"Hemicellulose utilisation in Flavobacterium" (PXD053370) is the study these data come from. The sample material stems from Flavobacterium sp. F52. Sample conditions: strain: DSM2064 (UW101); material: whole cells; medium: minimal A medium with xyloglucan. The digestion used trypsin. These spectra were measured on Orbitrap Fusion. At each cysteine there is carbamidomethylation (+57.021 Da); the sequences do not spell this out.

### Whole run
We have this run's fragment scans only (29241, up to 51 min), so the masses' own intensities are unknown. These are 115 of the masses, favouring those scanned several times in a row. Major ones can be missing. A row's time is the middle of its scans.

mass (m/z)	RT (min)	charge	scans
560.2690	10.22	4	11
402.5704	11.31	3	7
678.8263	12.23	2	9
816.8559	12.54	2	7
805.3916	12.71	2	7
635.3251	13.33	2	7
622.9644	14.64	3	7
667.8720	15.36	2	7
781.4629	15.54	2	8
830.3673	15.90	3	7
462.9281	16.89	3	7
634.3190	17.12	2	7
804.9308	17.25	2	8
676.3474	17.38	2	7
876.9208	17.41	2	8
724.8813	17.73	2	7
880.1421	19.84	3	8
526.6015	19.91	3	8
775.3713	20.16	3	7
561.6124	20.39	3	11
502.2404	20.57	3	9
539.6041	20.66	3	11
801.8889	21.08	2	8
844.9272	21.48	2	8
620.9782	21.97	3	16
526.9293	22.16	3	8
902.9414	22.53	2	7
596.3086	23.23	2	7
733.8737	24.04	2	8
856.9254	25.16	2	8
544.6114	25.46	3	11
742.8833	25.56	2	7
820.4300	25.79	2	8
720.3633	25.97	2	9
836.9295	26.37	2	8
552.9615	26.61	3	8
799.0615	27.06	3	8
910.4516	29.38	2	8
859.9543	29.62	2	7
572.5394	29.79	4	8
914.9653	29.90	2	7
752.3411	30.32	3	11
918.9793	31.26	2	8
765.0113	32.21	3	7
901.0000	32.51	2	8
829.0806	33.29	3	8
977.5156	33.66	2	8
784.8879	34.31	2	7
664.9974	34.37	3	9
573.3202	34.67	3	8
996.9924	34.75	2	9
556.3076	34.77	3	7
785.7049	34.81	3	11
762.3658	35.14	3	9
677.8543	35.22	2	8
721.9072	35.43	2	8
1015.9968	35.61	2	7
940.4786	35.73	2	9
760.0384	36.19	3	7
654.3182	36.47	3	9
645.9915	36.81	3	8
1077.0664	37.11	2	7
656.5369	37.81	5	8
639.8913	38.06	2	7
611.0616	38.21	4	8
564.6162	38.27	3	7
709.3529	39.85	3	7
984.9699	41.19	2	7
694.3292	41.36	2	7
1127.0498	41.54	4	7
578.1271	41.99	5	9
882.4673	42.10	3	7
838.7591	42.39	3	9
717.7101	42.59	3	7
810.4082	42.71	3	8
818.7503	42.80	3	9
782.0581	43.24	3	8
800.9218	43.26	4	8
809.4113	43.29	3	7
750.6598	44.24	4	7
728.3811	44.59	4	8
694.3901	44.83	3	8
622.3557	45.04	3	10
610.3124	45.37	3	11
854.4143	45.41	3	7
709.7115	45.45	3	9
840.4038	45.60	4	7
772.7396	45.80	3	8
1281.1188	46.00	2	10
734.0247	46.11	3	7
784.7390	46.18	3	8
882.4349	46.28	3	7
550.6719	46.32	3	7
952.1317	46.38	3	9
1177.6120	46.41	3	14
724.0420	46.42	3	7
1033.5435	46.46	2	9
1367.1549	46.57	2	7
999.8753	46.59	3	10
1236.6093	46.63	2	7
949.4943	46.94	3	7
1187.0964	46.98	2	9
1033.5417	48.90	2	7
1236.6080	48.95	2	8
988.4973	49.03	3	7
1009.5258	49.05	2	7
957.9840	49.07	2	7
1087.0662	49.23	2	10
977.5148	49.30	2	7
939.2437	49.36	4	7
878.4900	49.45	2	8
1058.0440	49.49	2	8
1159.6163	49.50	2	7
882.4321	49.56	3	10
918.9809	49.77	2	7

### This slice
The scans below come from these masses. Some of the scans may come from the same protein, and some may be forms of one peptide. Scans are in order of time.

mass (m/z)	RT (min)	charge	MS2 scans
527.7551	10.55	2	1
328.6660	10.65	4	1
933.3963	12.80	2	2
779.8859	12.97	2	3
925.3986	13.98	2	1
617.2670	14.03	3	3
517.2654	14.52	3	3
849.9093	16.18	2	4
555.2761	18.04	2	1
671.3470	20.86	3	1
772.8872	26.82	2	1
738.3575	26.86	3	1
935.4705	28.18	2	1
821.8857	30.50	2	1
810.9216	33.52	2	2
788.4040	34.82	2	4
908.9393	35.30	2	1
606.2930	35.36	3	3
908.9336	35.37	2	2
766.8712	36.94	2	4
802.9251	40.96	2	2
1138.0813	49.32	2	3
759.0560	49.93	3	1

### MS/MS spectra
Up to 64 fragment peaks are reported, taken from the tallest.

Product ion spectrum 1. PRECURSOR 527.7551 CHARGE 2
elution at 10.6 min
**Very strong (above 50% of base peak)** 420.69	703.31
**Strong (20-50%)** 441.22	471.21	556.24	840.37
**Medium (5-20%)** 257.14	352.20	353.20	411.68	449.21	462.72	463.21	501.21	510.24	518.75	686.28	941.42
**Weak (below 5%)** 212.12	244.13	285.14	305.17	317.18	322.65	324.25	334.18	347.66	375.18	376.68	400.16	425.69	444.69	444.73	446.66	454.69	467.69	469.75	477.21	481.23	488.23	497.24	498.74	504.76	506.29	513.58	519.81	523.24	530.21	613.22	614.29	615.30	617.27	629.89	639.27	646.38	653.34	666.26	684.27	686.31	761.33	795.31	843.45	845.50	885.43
Top hit: ITHFDHER, 0.99
Annotated peaks:
334.18	b3-H2O
352.20	b3
400.16	internal-HFD
411.68	y6-H2O++
420.69	y6++
441.22	y3
471.21	y7++
501.21	internal-THFD
518.75	parent-H2O++
556.24	y4
614.29	b5
703.31	y5
840.37	y6
941.42	y7

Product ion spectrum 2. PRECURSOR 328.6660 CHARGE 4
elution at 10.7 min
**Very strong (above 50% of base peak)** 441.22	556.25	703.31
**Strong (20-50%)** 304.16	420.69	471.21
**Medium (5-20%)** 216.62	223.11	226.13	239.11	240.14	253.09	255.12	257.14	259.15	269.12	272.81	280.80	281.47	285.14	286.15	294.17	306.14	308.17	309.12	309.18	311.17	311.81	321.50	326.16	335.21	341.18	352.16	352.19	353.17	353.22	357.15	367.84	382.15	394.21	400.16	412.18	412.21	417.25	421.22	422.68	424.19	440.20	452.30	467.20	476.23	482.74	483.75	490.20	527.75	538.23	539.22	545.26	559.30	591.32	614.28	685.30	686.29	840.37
Against scan 1, this peptide measures about 257.14 Da heavier. Shared peaks include scan 1's y3, y4, y5, y6, y6++ and y7++.
Top hit: EKITHFDHER, 0.99
Annotated peaks:
239.11	internal-TH
240.14	b2-H2O
253.09	internal-DH
280.80	y6+++
286.15	y2-H2O
304.16	y2
352.16	y5++
353.22	b3-H2O
400.16	internal-HFD
412.18	y6-NH3++
420.69	y6++
424.19	y3-NH3
441.22	y3
471.21	y7++
527.75	y8++
538.23	y4-H2O
539.22	y4-NH3
556.25	y4
591.32	b5-H2O
685.30	y5-H2O
686.29	y5-NH3
703.31	y5
840.37	y6

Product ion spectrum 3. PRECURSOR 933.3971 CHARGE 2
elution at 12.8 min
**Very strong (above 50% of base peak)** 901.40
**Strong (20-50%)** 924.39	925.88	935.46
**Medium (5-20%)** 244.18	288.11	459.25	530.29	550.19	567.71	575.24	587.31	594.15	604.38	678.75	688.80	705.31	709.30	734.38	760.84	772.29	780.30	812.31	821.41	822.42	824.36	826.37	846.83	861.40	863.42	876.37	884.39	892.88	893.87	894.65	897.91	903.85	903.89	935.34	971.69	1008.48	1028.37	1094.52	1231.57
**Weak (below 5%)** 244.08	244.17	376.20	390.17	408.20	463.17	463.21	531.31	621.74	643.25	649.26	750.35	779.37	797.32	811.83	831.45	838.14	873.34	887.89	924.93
Top hit: AM[Oxidation]QCQHSGESFGANTPK, 0.99
Annotated peaks:
244.17	y2
459.25	y4
530.29	y5
587.31	y6
734.38	y7
772.29	b6
811.83	b15++
821.41	y8
824.36	y15++
901.40	parent-CH4SO++
924.39	parent-H2O++
1028.37	b9-NH3
1094.52	y11
1231.57	y12

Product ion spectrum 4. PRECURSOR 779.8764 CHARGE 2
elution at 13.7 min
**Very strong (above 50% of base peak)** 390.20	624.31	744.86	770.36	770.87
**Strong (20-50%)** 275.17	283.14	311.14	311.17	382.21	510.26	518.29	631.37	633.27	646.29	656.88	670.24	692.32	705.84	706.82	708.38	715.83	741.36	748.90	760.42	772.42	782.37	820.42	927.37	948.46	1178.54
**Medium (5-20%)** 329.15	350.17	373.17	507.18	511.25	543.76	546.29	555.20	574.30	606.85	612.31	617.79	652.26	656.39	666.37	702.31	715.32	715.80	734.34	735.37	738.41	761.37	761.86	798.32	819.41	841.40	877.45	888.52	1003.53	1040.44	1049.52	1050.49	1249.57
Top hit: FYDEDKEIKN[Deamidated]GAK isolated at M+1, 0.90
Annotated peaks:
275.17	y3
283.14	a2
311.14	b2
373.17	y4-NH3
390.20	y4
518.29	y5
555.20	b4
624.31	y11++
631.37	y6
670.24	b5
705.84	y12++
760.42	y7
770.36	parent-H2O++
798.32	b6
888.52	y8
927.37	b7
1003.53	y9
1040.44	b8

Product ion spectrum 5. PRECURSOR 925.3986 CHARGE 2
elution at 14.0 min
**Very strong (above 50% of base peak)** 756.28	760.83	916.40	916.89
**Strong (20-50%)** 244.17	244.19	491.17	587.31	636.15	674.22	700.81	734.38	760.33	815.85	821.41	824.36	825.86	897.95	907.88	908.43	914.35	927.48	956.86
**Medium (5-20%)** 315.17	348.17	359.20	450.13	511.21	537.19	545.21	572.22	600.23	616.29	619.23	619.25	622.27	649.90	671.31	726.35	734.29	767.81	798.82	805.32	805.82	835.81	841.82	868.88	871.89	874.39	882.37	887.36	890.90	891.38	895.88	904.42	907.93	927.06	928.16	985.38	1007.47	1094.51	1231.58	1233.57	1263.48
Relative to scan 3, the neutral mass is about 16.00 Da lighter. Shared peaks include scan 3's y2, y6, y7, y8, y11, y12 and y15++. Shifted by that mass: that scan's b6 to 756.28.
Top hit: AMQCQHSGESFGANTPK, 0.99
Annotated peaks:
244.17	y2
491.17	b4
587.31	y6
616.29	y12++
619.23	b5
671.31	y13-H2O++
734.38	y7
756.28	b6
760.33	y14++
760.83	y14++ 13C
815.85	y15-NH3++
821.41	y8
824.36	y15++
916.40	parent-H2O++
916.89	parent-NH3++
1007.47	y10
1094.51	y11
1231.58	y12
1263.48	b11

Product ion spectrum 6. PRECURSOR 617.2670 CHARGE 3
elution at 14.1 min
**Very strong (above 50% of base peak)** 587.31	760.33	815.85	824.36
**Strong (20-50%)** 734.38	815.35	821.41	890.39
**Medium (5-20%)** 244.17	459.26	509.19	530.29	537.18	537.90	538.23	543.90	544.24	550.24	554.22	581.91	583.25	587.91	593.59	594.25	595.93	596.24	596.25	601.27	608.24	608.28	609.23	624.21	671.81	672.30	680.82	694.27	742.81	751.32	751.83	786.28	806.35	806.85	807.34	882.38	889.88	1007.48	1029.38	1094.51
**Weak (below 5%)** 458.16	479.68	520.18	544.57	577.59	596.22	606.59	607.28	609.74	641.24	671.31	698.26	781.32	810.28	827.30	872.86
Same neutral mass as scan 5, in a different charge state and at about the same time. Shared peaks include scan 5's y2, y6, y7, y8, y10, y11, y14++ and y15++.
Top hit: AMQCQHSGESFGANTPK, 0.99
Annotated peaks:
244.17	y2
459.26	y4
530.29	y5
587.31	y6
593.59	y16+++
607.28	y12-H2O++
671.31	y13-H2O++
671.81	y13-NH3++
734.38	y7
751.32	y14-H2O++
751.83	y14-NH3++
760.33	y14++
815.35	y15-H2O++
815.85	y15-NH3++
821.41	y8
824.36	y15++
889.88	y16++
1007.48	y10
1029.38	b9
1094.51	y11

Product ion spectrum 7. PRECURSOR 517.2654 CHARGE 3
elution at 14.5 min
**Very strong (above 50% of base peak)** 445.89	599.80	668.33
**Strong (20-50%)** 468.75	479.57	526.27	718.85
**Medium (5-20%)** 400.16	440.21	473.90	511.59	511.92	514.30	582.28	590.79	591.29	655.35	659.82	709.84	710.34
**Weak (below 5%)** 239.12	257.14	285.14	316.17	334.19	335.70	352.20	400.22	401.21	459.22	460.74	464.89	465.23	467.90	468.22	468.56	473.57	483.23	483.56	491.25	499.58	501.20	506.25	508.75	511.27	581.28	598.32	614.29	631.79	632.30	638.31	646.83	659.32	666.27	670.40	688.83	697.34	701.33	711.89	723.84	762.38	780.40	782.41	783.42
Relative to scan 1, this peptide measures about 495.28 Da heavier. Shared peaks include that scan's b3 and b5. Moved by the same mass, divided by the ion's charge: scan 1's y6++ to 668.33 (y10++ here), y7++ to 718.85 (y11++ here).
Top hit: ITHFDHERIPER, 0.99
Annotated peaks:
334.19	b3-H2O
335.70	y5++
352.20	b3
400.16	internal-HFD
400.22	y6++
401.21	y3
445.89	y10+++
468.75	y7++
479.57	y11+++
501.20	internal-THFD
511.27	parent-H2O+++
511.59	parent-NH3+++
511.92	parent-NH3+++ 13C
514.30	y4
526.27	y8++
590.79	y9-H2O++
591.29	y9-NH3++
599.80	y9++
614.29	b5
659.32	y10-H2O++
659.82	y10-NH3++
668.33	y10++
670.40	y5
709.84	y11-H2O++
710.34	y11-NH3++
718.85	y11++
782.41	y6-NH3

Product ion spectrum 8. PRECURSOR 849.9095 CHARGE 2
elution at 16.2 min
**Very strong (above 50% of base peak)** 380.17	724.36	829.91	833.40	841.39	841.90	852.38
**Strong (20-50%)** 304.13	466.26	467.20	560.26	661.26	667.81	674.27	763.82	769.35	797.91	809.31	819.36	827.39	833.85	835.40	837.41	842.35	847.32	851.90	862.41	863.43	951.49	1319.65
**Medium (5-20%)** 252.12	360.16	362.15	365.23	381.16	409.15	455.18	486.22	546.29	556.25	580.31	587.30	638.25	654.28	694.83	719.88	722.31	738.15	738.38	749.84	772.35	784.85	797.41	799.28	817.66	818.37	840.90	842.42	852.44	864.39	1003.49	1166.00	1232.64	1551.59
Top hit: NHQSPGQLQENTAFK, 0.99
Annotated peaks:
362.15	b3-H2O
380.17	b3
466.26	y4
467.20	b4
560.26	b10++
580.31	y5
667.81	b12++
724.36	y13++
837.41	y7
840.90	parent-H2O++
841.39	parent-NH3++
841.90	parent-NH3++ 13C
862.41	b8
1232.64	y11
1319.65	y12

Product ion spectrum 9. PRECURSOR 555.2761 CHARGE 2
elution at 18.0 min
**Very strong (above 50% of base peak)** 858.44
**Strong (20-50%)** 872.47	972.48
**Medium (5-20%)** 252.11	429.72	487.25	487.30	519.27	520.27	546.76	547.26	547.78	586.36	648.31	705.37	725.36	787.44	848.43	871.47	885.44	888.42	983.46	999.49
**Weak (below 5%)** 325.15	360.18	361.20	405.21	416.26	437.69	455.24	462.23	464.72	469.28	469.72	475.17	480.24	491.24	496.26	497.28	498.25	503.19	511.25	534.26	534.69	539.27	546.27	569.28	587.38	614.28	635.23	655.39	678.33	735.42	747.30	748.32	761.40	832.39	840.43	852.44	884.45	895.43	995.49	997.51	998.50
Top hit: HNPIEGTWR, 0.99
Annotated peaks:
252.11	b2
361.20	y2
429.72	y7++
519.27	y4
546.27	parent-H2O++
546.76	parent-NH3++
547.26	parent-NH3++ 13C
648.31	b6
761.40	y6
840.43	y7-H2O
858.44	y7
972.48	y8

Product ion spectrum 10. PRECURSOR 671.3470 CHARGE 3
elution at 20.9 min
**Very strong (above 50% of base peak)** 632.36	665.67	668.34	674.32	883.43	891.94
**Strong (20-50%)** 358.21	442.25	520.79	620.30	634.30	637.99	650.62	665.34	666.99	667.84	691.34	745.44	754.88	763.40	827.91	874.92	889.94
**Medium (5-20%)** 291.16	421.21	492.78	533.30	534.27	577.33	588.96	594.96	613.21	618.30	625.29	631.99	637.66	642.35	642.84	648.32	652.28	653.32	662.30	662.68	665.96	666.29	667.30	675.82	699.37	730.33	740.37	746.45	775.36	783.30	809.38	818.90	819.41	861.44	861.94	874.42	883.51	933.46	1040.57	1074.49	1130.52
Top hit: TKQEQDELGTHIVIEGSK, 0.99
Annotated peaks:
291.16	y3
358.21	b3
520.79	y10++
533.30	y5
577.33	y11++
594.96	y16+++
625.29	b11-H2O++
632.36	y6
634.30	b11++
637.66	y17+++
665.34	parent-H2O+++
665.67	parent-NH3+++
699.37	y13++
730.33	b6
740.37	b13++
745.44	y7
754.88	y14-NH3++
763.40	y14++
818.90	y15-H2O++
819.41	y15-NH3++
827.91	y15++
861.44	b15++
861.94	b15++ 13C
883.43	y16-NH3++
889.94	b16++
891.94	y16++
933.46	b17++
1040.57	y10
1130.52	b10

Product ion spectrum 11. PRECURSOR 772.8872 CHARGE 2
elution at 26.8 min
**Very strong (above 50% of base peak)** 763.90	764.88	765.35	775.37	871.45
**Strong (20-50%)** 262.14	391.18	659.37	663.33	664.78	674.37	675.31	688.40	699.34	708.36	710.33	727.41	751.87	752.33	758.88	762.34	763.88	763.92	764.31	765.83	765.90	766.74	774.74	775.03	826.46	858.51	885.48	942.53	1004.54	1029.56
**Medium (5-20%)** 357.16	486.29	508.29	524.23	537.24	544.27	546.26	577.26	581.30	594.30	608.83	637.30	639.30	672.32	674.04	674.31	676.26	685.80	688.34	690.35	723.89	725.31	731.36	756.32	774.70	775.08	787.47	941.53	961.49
Top hit: RENILTGSPWEDK, 0.90
Annotated peaks:
262.14	y2
391.18	y3
577.26	y4
674.31	y5
727.41	b6
763.88	parent-H2O++
871.45	b8

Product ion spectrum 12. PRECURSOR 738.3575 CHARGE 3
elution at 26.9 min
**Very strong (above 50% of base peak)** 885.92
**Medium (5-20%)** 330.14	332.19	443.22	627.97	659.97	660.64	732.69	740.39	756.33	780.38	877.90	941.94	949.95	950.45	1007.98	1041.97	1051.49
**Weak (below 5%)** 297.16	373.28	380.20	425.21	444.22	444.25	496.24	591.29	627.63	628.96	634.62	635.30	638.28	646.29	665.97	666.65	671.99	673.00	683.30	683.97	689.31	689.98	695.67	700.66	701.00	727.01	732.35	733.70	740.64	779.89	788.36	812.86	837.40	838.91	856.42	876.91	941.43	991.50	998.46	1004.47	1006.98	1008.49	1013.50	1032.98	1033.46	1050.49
Top hit: LSNQPDSGFYLHNHDDLIK, 0.99
Annotated peaks:
297.16	b3-H2O
330.14	internal-SNQ
373.28	y3
425.21	b4-H2O
443.22	b4
496.24	y8++
638.28	b6-NH3
732.35	parent-H2O+++
732.69	parent-NH3+++
740.39	y6
779.89	y13++
837.40	y14++
876.91	y15-H2O++
885.92	y15++
941.43	y16-NH3++
949.95	y16++
950.45	y16++ 13C
991.50	y8
998.46	y17-NH3++
1006.98	y17++
1041.97	y18-NH3++
1050.49	y18++

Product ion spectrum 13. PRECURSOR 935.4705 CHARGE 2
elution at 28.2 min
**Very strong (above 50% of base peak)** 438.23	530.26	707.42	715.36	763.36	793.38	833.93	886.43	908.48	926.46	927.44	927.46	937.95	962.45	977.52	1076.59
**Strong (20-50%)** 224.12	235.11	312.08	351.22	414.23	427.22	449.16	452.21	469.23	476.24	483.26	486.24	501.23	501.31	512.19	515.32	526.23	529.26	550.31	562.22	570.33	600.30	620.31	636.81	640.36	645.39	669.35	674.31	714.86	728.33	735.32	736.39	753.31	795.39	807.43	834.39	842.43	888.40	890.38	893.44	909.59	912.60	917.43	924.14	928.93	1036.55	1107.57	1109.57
Top hit: VKADDAYAQTYNILER, 0.45; or VKADDAYAQTYNIIER, 0.45
The sequence fits with Ile and with Leu.
Annotated peaks (first sequence):
414.23	b4
529.26	b5
600.30	b6
763.36	b7
807.43	y6
834.39	b8
908.48	y7
926.46	parent-H2O++
962.45	b9
1107.57	y9

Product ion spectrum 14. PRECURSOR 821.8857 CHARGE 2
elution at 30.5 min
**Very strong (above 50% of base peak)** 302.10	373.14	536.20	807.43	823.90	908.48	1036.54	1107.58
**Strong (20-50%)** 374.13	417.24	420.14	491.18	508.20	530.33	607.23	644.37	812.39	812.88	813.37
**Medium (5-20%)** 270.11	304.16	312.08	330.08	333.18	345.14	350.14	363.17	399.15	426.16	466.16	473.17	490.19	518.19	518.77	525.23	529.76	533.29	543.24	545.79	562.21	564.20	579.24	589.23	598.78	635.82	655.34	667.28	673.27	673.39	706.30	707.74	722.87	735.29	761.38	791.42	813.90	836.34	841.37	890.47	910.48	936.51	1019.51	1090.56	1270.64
Top hit: ADDAYAQTYNILER, 0.50; or ADDAYAQTYNIIER, 0.50
The sequence fits with Ile and with Leu.
Annotated peaks (first sequence):
302.10	b3
304.16	y2
345.14	a4
363.17	internal-YAQ
373.14	b4
417.24	y3
508.20	a5
518.19	b5-H2O
518.77	y8++
530.33	y4
536.20	b5
545.79	y9-NH3++
579.24	a6
589.23	b6-H2O
607.23	b6
635.82	y10++
644.37	y5
735.29	b7
807.43	y6
812.88	parent-H2O++
813.37	parent-NH3++
836.34	b8
890.47	y7-H2O
908.48	y7
1019.51	y8-NH3
1036.54	y8
1090.56	y9-NH3
1107.58	y9
1270.64	y10

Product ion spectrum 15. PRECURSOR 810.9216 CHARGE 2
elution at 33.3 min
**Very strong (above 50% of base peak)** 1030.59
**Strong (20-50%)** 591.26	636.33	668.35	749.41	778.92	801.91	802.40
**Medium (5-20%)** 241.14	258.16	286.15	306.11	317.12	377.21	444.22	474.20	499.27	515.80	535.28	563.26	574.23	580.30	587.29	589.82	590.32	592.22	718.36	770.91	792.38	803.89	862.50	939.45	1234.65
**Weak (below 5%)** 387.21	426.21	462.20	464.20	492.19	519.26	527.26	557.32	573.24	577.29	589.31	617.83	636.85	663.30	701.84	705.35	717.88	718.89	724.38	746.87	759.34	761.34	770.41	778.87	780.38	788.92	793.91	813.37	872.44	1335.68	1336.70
Top hit: WVTGM[Oxidation]PALLTSATTR, 0.99
Annotated peaks:
258.16	a2
286.15	b2
306.11	internal-TGM[Oxidation]
377.21	y3
387.21	b3
426.21	b4-H2O
444.22	b4
515.80	y10++
527.26	b5-CH4SO
535.28	y5
563.26	a5
573.24	b5-H2O
589.31	y11++
589.82	y11++ 13C
590.32	y11++ 13C2
591.26	b5
617.83	y12++
636.33	y6
668.35	y13++
717.88	y14++
749.41	y7
759.34	b7
778.92	parent-CH4SO++
801.91	parent-H2O++
862.50	y8
872.44	b8
1030.59	y10
1234.65	y12
1335.68	y13
Looks chimeric with: FLGNSYFSQSSDLR, charge 2, m/z 810.88; its peaks: b5 519.26, y5 577.29, y6 705.35, y7 792.38, y8 939.45

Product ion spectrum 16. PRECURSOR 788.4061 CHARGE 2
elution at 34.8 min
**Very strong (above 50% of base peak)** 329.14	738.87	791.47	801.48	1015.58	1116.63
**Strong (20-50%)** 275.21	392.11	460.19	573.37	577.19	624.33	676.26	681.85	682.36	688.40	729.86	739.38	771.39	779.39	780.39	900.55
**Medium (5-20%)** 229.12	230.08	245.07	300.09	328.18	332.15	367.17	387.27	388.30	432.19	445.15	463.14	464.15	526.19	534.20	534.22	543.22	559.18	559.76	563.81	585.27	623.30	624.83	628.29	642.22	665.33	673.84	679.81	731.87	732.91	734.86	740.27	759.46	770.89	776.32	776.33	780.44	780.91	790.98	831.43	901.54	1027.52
Top hit: VNDMTDVIDNALKK, 0.99
Annotated peaks:
229.12	internal-ID
275.21	y2
329.14	b3
460.19	b4
543.22	b5-H2O
573.37	y5
624.33	y11++
676.26	b6
681.85	y12++
688.40	y6
729.86	y13-H2O++
738.87	y13++
779.39	parent-H2O++
801.48	y7
900.55	y8
1015.58	y9
1116.63	y10

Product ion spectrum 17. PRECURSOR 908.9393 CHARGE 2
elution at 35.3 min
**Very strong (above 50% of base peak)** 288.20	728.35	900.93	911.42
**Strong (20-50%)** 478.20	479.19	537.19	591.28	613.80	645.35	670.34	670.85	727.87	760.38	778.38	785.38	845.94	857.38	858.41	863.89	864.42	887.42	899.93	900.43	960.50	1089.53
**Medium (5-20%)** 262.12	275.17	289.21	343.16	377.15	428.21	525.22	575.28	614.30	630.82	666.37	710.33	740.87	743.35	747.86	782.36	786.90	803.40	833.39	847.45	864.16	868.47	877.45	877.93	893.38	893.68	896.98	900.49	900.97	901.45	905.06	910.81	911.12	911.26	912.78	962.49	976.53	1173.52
Top hit: TFNDIHESLDIEDLR, 0.99
Annotated peaks:
288.20	y2
343.16	internal-NDI
377.15	internal-FND
478.20	b4
591.28	b5
613.80	y10++
645.35	y5
670.34	y11++
710.33	b6-H2O
743.35	y6-NH3
760.38	y6
857.38	b7
858.41	y14++
899.93	parent-H2O++
900.43	parent-NH3++
900.93	parent-NH3++ 13C
960.50	y8
1089.53	y9

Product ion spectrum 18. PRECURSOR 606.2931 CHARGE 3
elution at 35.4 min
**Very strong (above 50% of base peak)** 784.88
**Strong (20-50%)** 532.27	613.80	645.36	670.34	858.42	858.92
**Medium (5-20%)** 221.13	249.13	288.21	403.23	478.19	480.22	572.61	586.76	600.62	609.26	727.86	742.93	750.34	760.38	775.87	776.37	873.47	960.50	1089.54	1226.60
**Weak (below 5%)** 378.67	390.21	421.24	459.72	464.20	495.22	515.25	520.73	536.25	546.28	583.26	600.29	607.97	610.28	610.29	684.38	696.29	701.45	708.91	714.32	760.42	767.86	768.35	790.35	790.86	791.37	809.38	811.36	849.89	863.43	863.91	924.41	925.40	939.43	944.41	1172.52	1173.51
The same neutral mass as scan 17, in a different charge state and at about the same time. Recurring here: scan 17's y2, y5, y6, y8, y9, y10++, y11++ and y14++.
Top hit: TFNDIHESLDIEDLR, 0.99
Annotated peaks:
221.13	a2
249.13	b2
288.21	y2
403.23	y3
464.20	b8-NH3++
478.19	b4
480.22	internal-NDIH
495.22	internal-DIHE
515.25	y4-NH3
520.73	b9-NH3++
532.27	y4
572.61	y14+++
586.76	b10++
600.29	parent-H2O+++
600.62	parent-NH3+++
613.80	y10++
645.36	y5
670.34	y11++
727.86	y12++
760.38	y6
775.87	y13-H2O++
776.37	y13-NH3++
784.88	y13++
858.42	y14++
858.92	y14++ 13C
873.47	y7
944.41	b8
960.50	y8
1089.54	y9
1172.52	b10
1226.60	y10

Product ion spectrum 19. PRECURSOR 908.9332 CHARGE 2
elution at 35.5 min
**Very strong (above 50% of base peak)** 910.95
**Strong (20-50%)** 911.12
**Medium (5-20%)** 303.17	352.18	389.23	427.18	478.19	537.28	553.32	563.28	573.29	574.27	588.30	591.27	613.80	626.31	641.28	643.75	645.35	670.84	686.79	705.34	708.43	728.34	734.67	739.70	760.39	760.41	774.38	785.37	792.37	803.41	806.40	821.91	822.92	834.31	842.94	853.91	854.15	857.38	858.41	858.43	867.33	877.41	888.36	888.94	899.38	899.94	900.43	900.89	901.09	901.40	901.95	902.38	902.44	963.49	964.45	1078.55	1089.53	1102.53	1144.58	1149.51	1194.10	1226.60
The same neutral mass as scan 18, in a different charge state and at about the same time. Shared peaks include that scan's b4, y5, y6, y9, y10, y10++ and y14++.
Top hit: TFNDIHESLDIEDLR, 0.99
Annotated peaks:
478.19	b4
591.27	b5
613.80	y10++
645.35	y5
728.34	b6
760.39	y6
857.38	b7
858.41	y14++
899.94	parent-H2O++
900.43	parent-NH3++
1089.53	y9
1226.60	y10

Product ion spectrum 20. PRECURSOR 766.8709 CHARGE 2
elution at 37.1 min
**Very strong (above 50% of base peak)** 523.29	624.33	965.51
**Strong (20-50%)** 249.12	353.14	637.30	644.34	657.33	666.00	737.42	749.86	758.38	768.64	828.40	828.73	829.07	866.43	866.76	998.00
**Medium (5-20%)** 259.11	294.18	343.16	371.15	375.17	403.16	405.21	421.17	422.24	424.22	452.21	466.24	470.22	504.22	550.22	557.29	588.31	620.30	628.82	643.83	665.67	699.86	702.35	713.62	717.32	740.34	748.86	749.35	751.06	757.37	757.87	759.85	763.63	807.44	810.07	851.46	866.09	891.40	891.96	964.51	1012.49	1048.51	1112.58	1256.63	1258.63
Top hit: EFGSFNNLTTQFK, 0.99
Annotated peaks:
249.12	a2
259.11	b2-H2O
294.18	y2
403.16	b4-H2O
405.21	y3-NH3
421.17	b4
422.24	y3
523.29	y4
550.22	b5-H2O
620.30	y11-NH3++
624.33	y5
628.82	y11++
702.35	y12++
737.42	y6
757.87	parent-H2O++
851.46	y7
891.40	b8-H2O
965.51	y8
1112.58	y9
1256.63	y11

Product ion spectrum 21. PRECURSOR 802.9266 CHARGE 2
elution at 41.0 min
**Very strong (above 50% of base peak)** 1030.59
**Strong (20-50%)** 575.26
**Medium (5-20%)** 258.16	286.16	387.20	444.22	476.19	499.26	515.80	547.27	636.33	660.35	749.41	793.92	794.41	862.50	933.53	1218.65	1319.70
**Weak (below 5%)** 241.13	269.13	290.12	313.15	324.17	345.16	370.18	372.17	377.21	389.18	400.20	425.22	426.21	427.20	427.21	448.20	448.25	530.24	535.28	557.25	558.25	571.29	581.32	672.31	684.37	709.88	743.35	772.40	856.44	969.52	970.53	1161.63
Against scan 15, this peptide measures about 15.99 Da lighter. Recurring here: that scan's b4, y3, y5, y6, y7, y8, y10 and y10++. Moved by the same mass, divided by the ion's charge: that scan's b5 to 575.26, b7 to 743.35, b8 to 856.44, y11++ to 581.32, y12 to 1218.65.
Top hit: WVTGMPALLTSATTR, 0.99
Annotated peaks:
258.16	a2
286.16	b2
290.12	internal-TGM
377.21	y3
387.20	b3
389.18	internal-VTGM
426.21	b4-H2O
444.22	b4
448.25	y4
515.80	y10++
535.28	y5
547.27	a5
557.25	b5-H2O
575.26	b5
581.32	y11++
636.33	y6
660.35	y13++
672.31	b6
709.88	y14++
743.35	b7
749.41	y7
793.92	parent-H2O++
794.41	parent-NH3++
856.44	b8
862.50	y8
933.53	y9
969.52	b9
970.53	b9 13C
1030.59	y10
1161.63	y11
1218.65	y12
1319.70	y13

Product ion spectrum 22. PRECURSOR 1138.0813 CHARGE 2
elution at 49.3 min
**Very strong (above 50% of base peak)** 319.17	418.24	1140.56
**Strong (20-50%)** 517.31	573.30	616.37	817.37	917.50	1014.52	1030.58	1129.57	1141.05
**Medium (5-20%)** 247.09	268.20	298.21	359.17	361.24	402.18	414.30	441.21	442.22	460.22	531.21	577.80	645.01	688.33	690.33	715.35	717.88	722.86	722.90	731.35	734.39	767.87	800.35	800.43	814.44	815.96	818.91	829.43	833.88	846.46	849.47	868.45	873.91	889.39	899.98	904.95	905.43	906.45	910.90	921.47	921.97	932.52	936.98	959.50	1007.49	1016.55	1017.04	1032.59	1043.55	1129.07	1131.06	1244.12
Top hit: MNITLDESGGQVLSDVVVVGSR, 0.99
Annotated peaks:
298.21	internal-VVV
319.17	y3
359.17	b3
418.24	y4
442.22	b4-H2O
460.22	b4
517.31	y5
573.30	b5
616.37	y6
688.33	b6
800.35	b7-NH3
817.37	b7
899.98	y18-NH3++
917.50	y9
1030.58	y10
1129.07	parent-H2O++
1129.57	parent-NH3++

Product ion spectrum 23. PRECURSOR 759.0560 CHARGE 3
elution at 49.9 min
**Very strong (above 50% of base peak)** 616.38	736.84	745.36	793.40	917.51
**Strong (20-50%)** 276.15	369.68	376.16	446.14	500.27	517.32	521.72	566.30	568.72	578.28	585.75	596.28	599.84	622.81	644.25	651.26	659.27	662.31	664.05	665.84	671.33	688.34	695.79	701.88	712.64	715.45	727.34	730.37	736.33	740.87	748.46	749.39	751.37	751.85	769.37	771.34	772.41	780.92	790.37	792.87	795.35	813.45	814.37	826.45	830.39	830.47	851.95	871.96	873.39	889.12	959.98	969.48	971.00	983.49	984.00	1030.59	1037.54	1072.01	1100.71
The same neutral mass as scan 22, in a different charge state. Shared peaks include that scan's b6, y5, y6, y9 and y10.
Top hit: MNITLDESGGQVLSDVVVVGSR, 0.90
Annotated peaks:
517.32	y5
616.38	y6
688.34	b6
715.45	y7
813.45	y8-NH3
830.47	y8
851.95	y17++
917.51	y9
1030.59	y10

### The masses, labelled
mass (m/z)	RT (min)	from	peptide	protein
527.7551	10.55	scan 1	ITHFDHER	Catalase (A0ABY0LUA0)
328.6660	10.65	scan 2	EKITHFDHER	Catalase (A0ABY0LUA0)
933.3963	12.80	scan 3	AM[Oxidation]QCQHSGESFGANTPK	-
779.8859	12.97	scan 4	FYDEDKEIKN[Deamidated]GAK isolated at M+1	-
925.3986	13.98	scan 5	AMQCQHSGESFGANTPK	-
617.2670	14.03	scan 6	AMQCQHSGESFGANTPK	-
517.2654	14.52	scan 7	ITHFDHERIPER	Catalase (A0ABY0LUA0)
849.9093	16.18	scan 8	NHQSPGQLQENTAFK	-
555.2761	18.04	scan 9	HNPIEGTWR	-
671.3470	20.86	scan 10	TKQEQDELGTHIVIEGSK	-
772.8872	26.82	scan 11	RENILTGSPWEDK	Enamine deaminase RidA, house cleaning of reactive enamine intermediates, YjgF/YER057c/UK114 family (A0ABY0LJF6)
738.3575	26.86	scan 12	LSNQPDSGFYLHNHDDLIK	-
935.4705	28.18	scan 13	VKADDAYAQTYNILER (I or L uncertain)	Enamine deaminase RidA, house cleaning of reactive enamine intermediates, YjgF/YER057c/UK114 family (A0ABY0LJF6)
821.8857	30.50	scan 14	ADDAYAQTYNILER (I or L uncertain)	Enamine deaminase RidA, house cleaning of reactive enamine intermediates, YjgF/YER057c/UK114 family (A0ABY0LJF6)
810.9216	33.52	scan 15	WVTGM[Oxidation]PALLTSATTR	-
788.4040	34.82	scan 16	VNDMTDVIDNALKK	-
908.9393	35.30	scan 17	TFNDIHESLDIEDLR	-
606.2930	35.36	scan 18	TFNDIHESLDIEDLR	-
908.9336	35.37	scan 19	TFNDIHESLDIEDLR	-
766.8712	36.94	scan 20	EFGSFNNLTTQFK	-
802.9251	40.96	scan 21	WVTGMPALLTSATTR	-
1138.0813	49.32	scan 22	MNITLDESGGQVLSDVVVVGSR	-
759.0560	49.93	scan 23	MNITLDESGGQVLSDVVVVGSR	-

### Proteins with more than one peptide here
- Scans 1, 2 and 7: 3 peptides of Catalase (SAMN02927916_2830, A0ABY0LUA0, Flavobacterium anhuiense). These scans cover residues 63-76 of its 714 residues.
- Scans 11, 13 and 14: 3 peptides of Enamine deaminase RidA, house cleaning of reactive enamine intermediates, YjgF/YER057c/UK114 family (SAMN02927916_1555, A0ABY0LJF6, Flavobacterium anhuiense). These scans cover residues 3-15 and 42-57 of its 126 residues.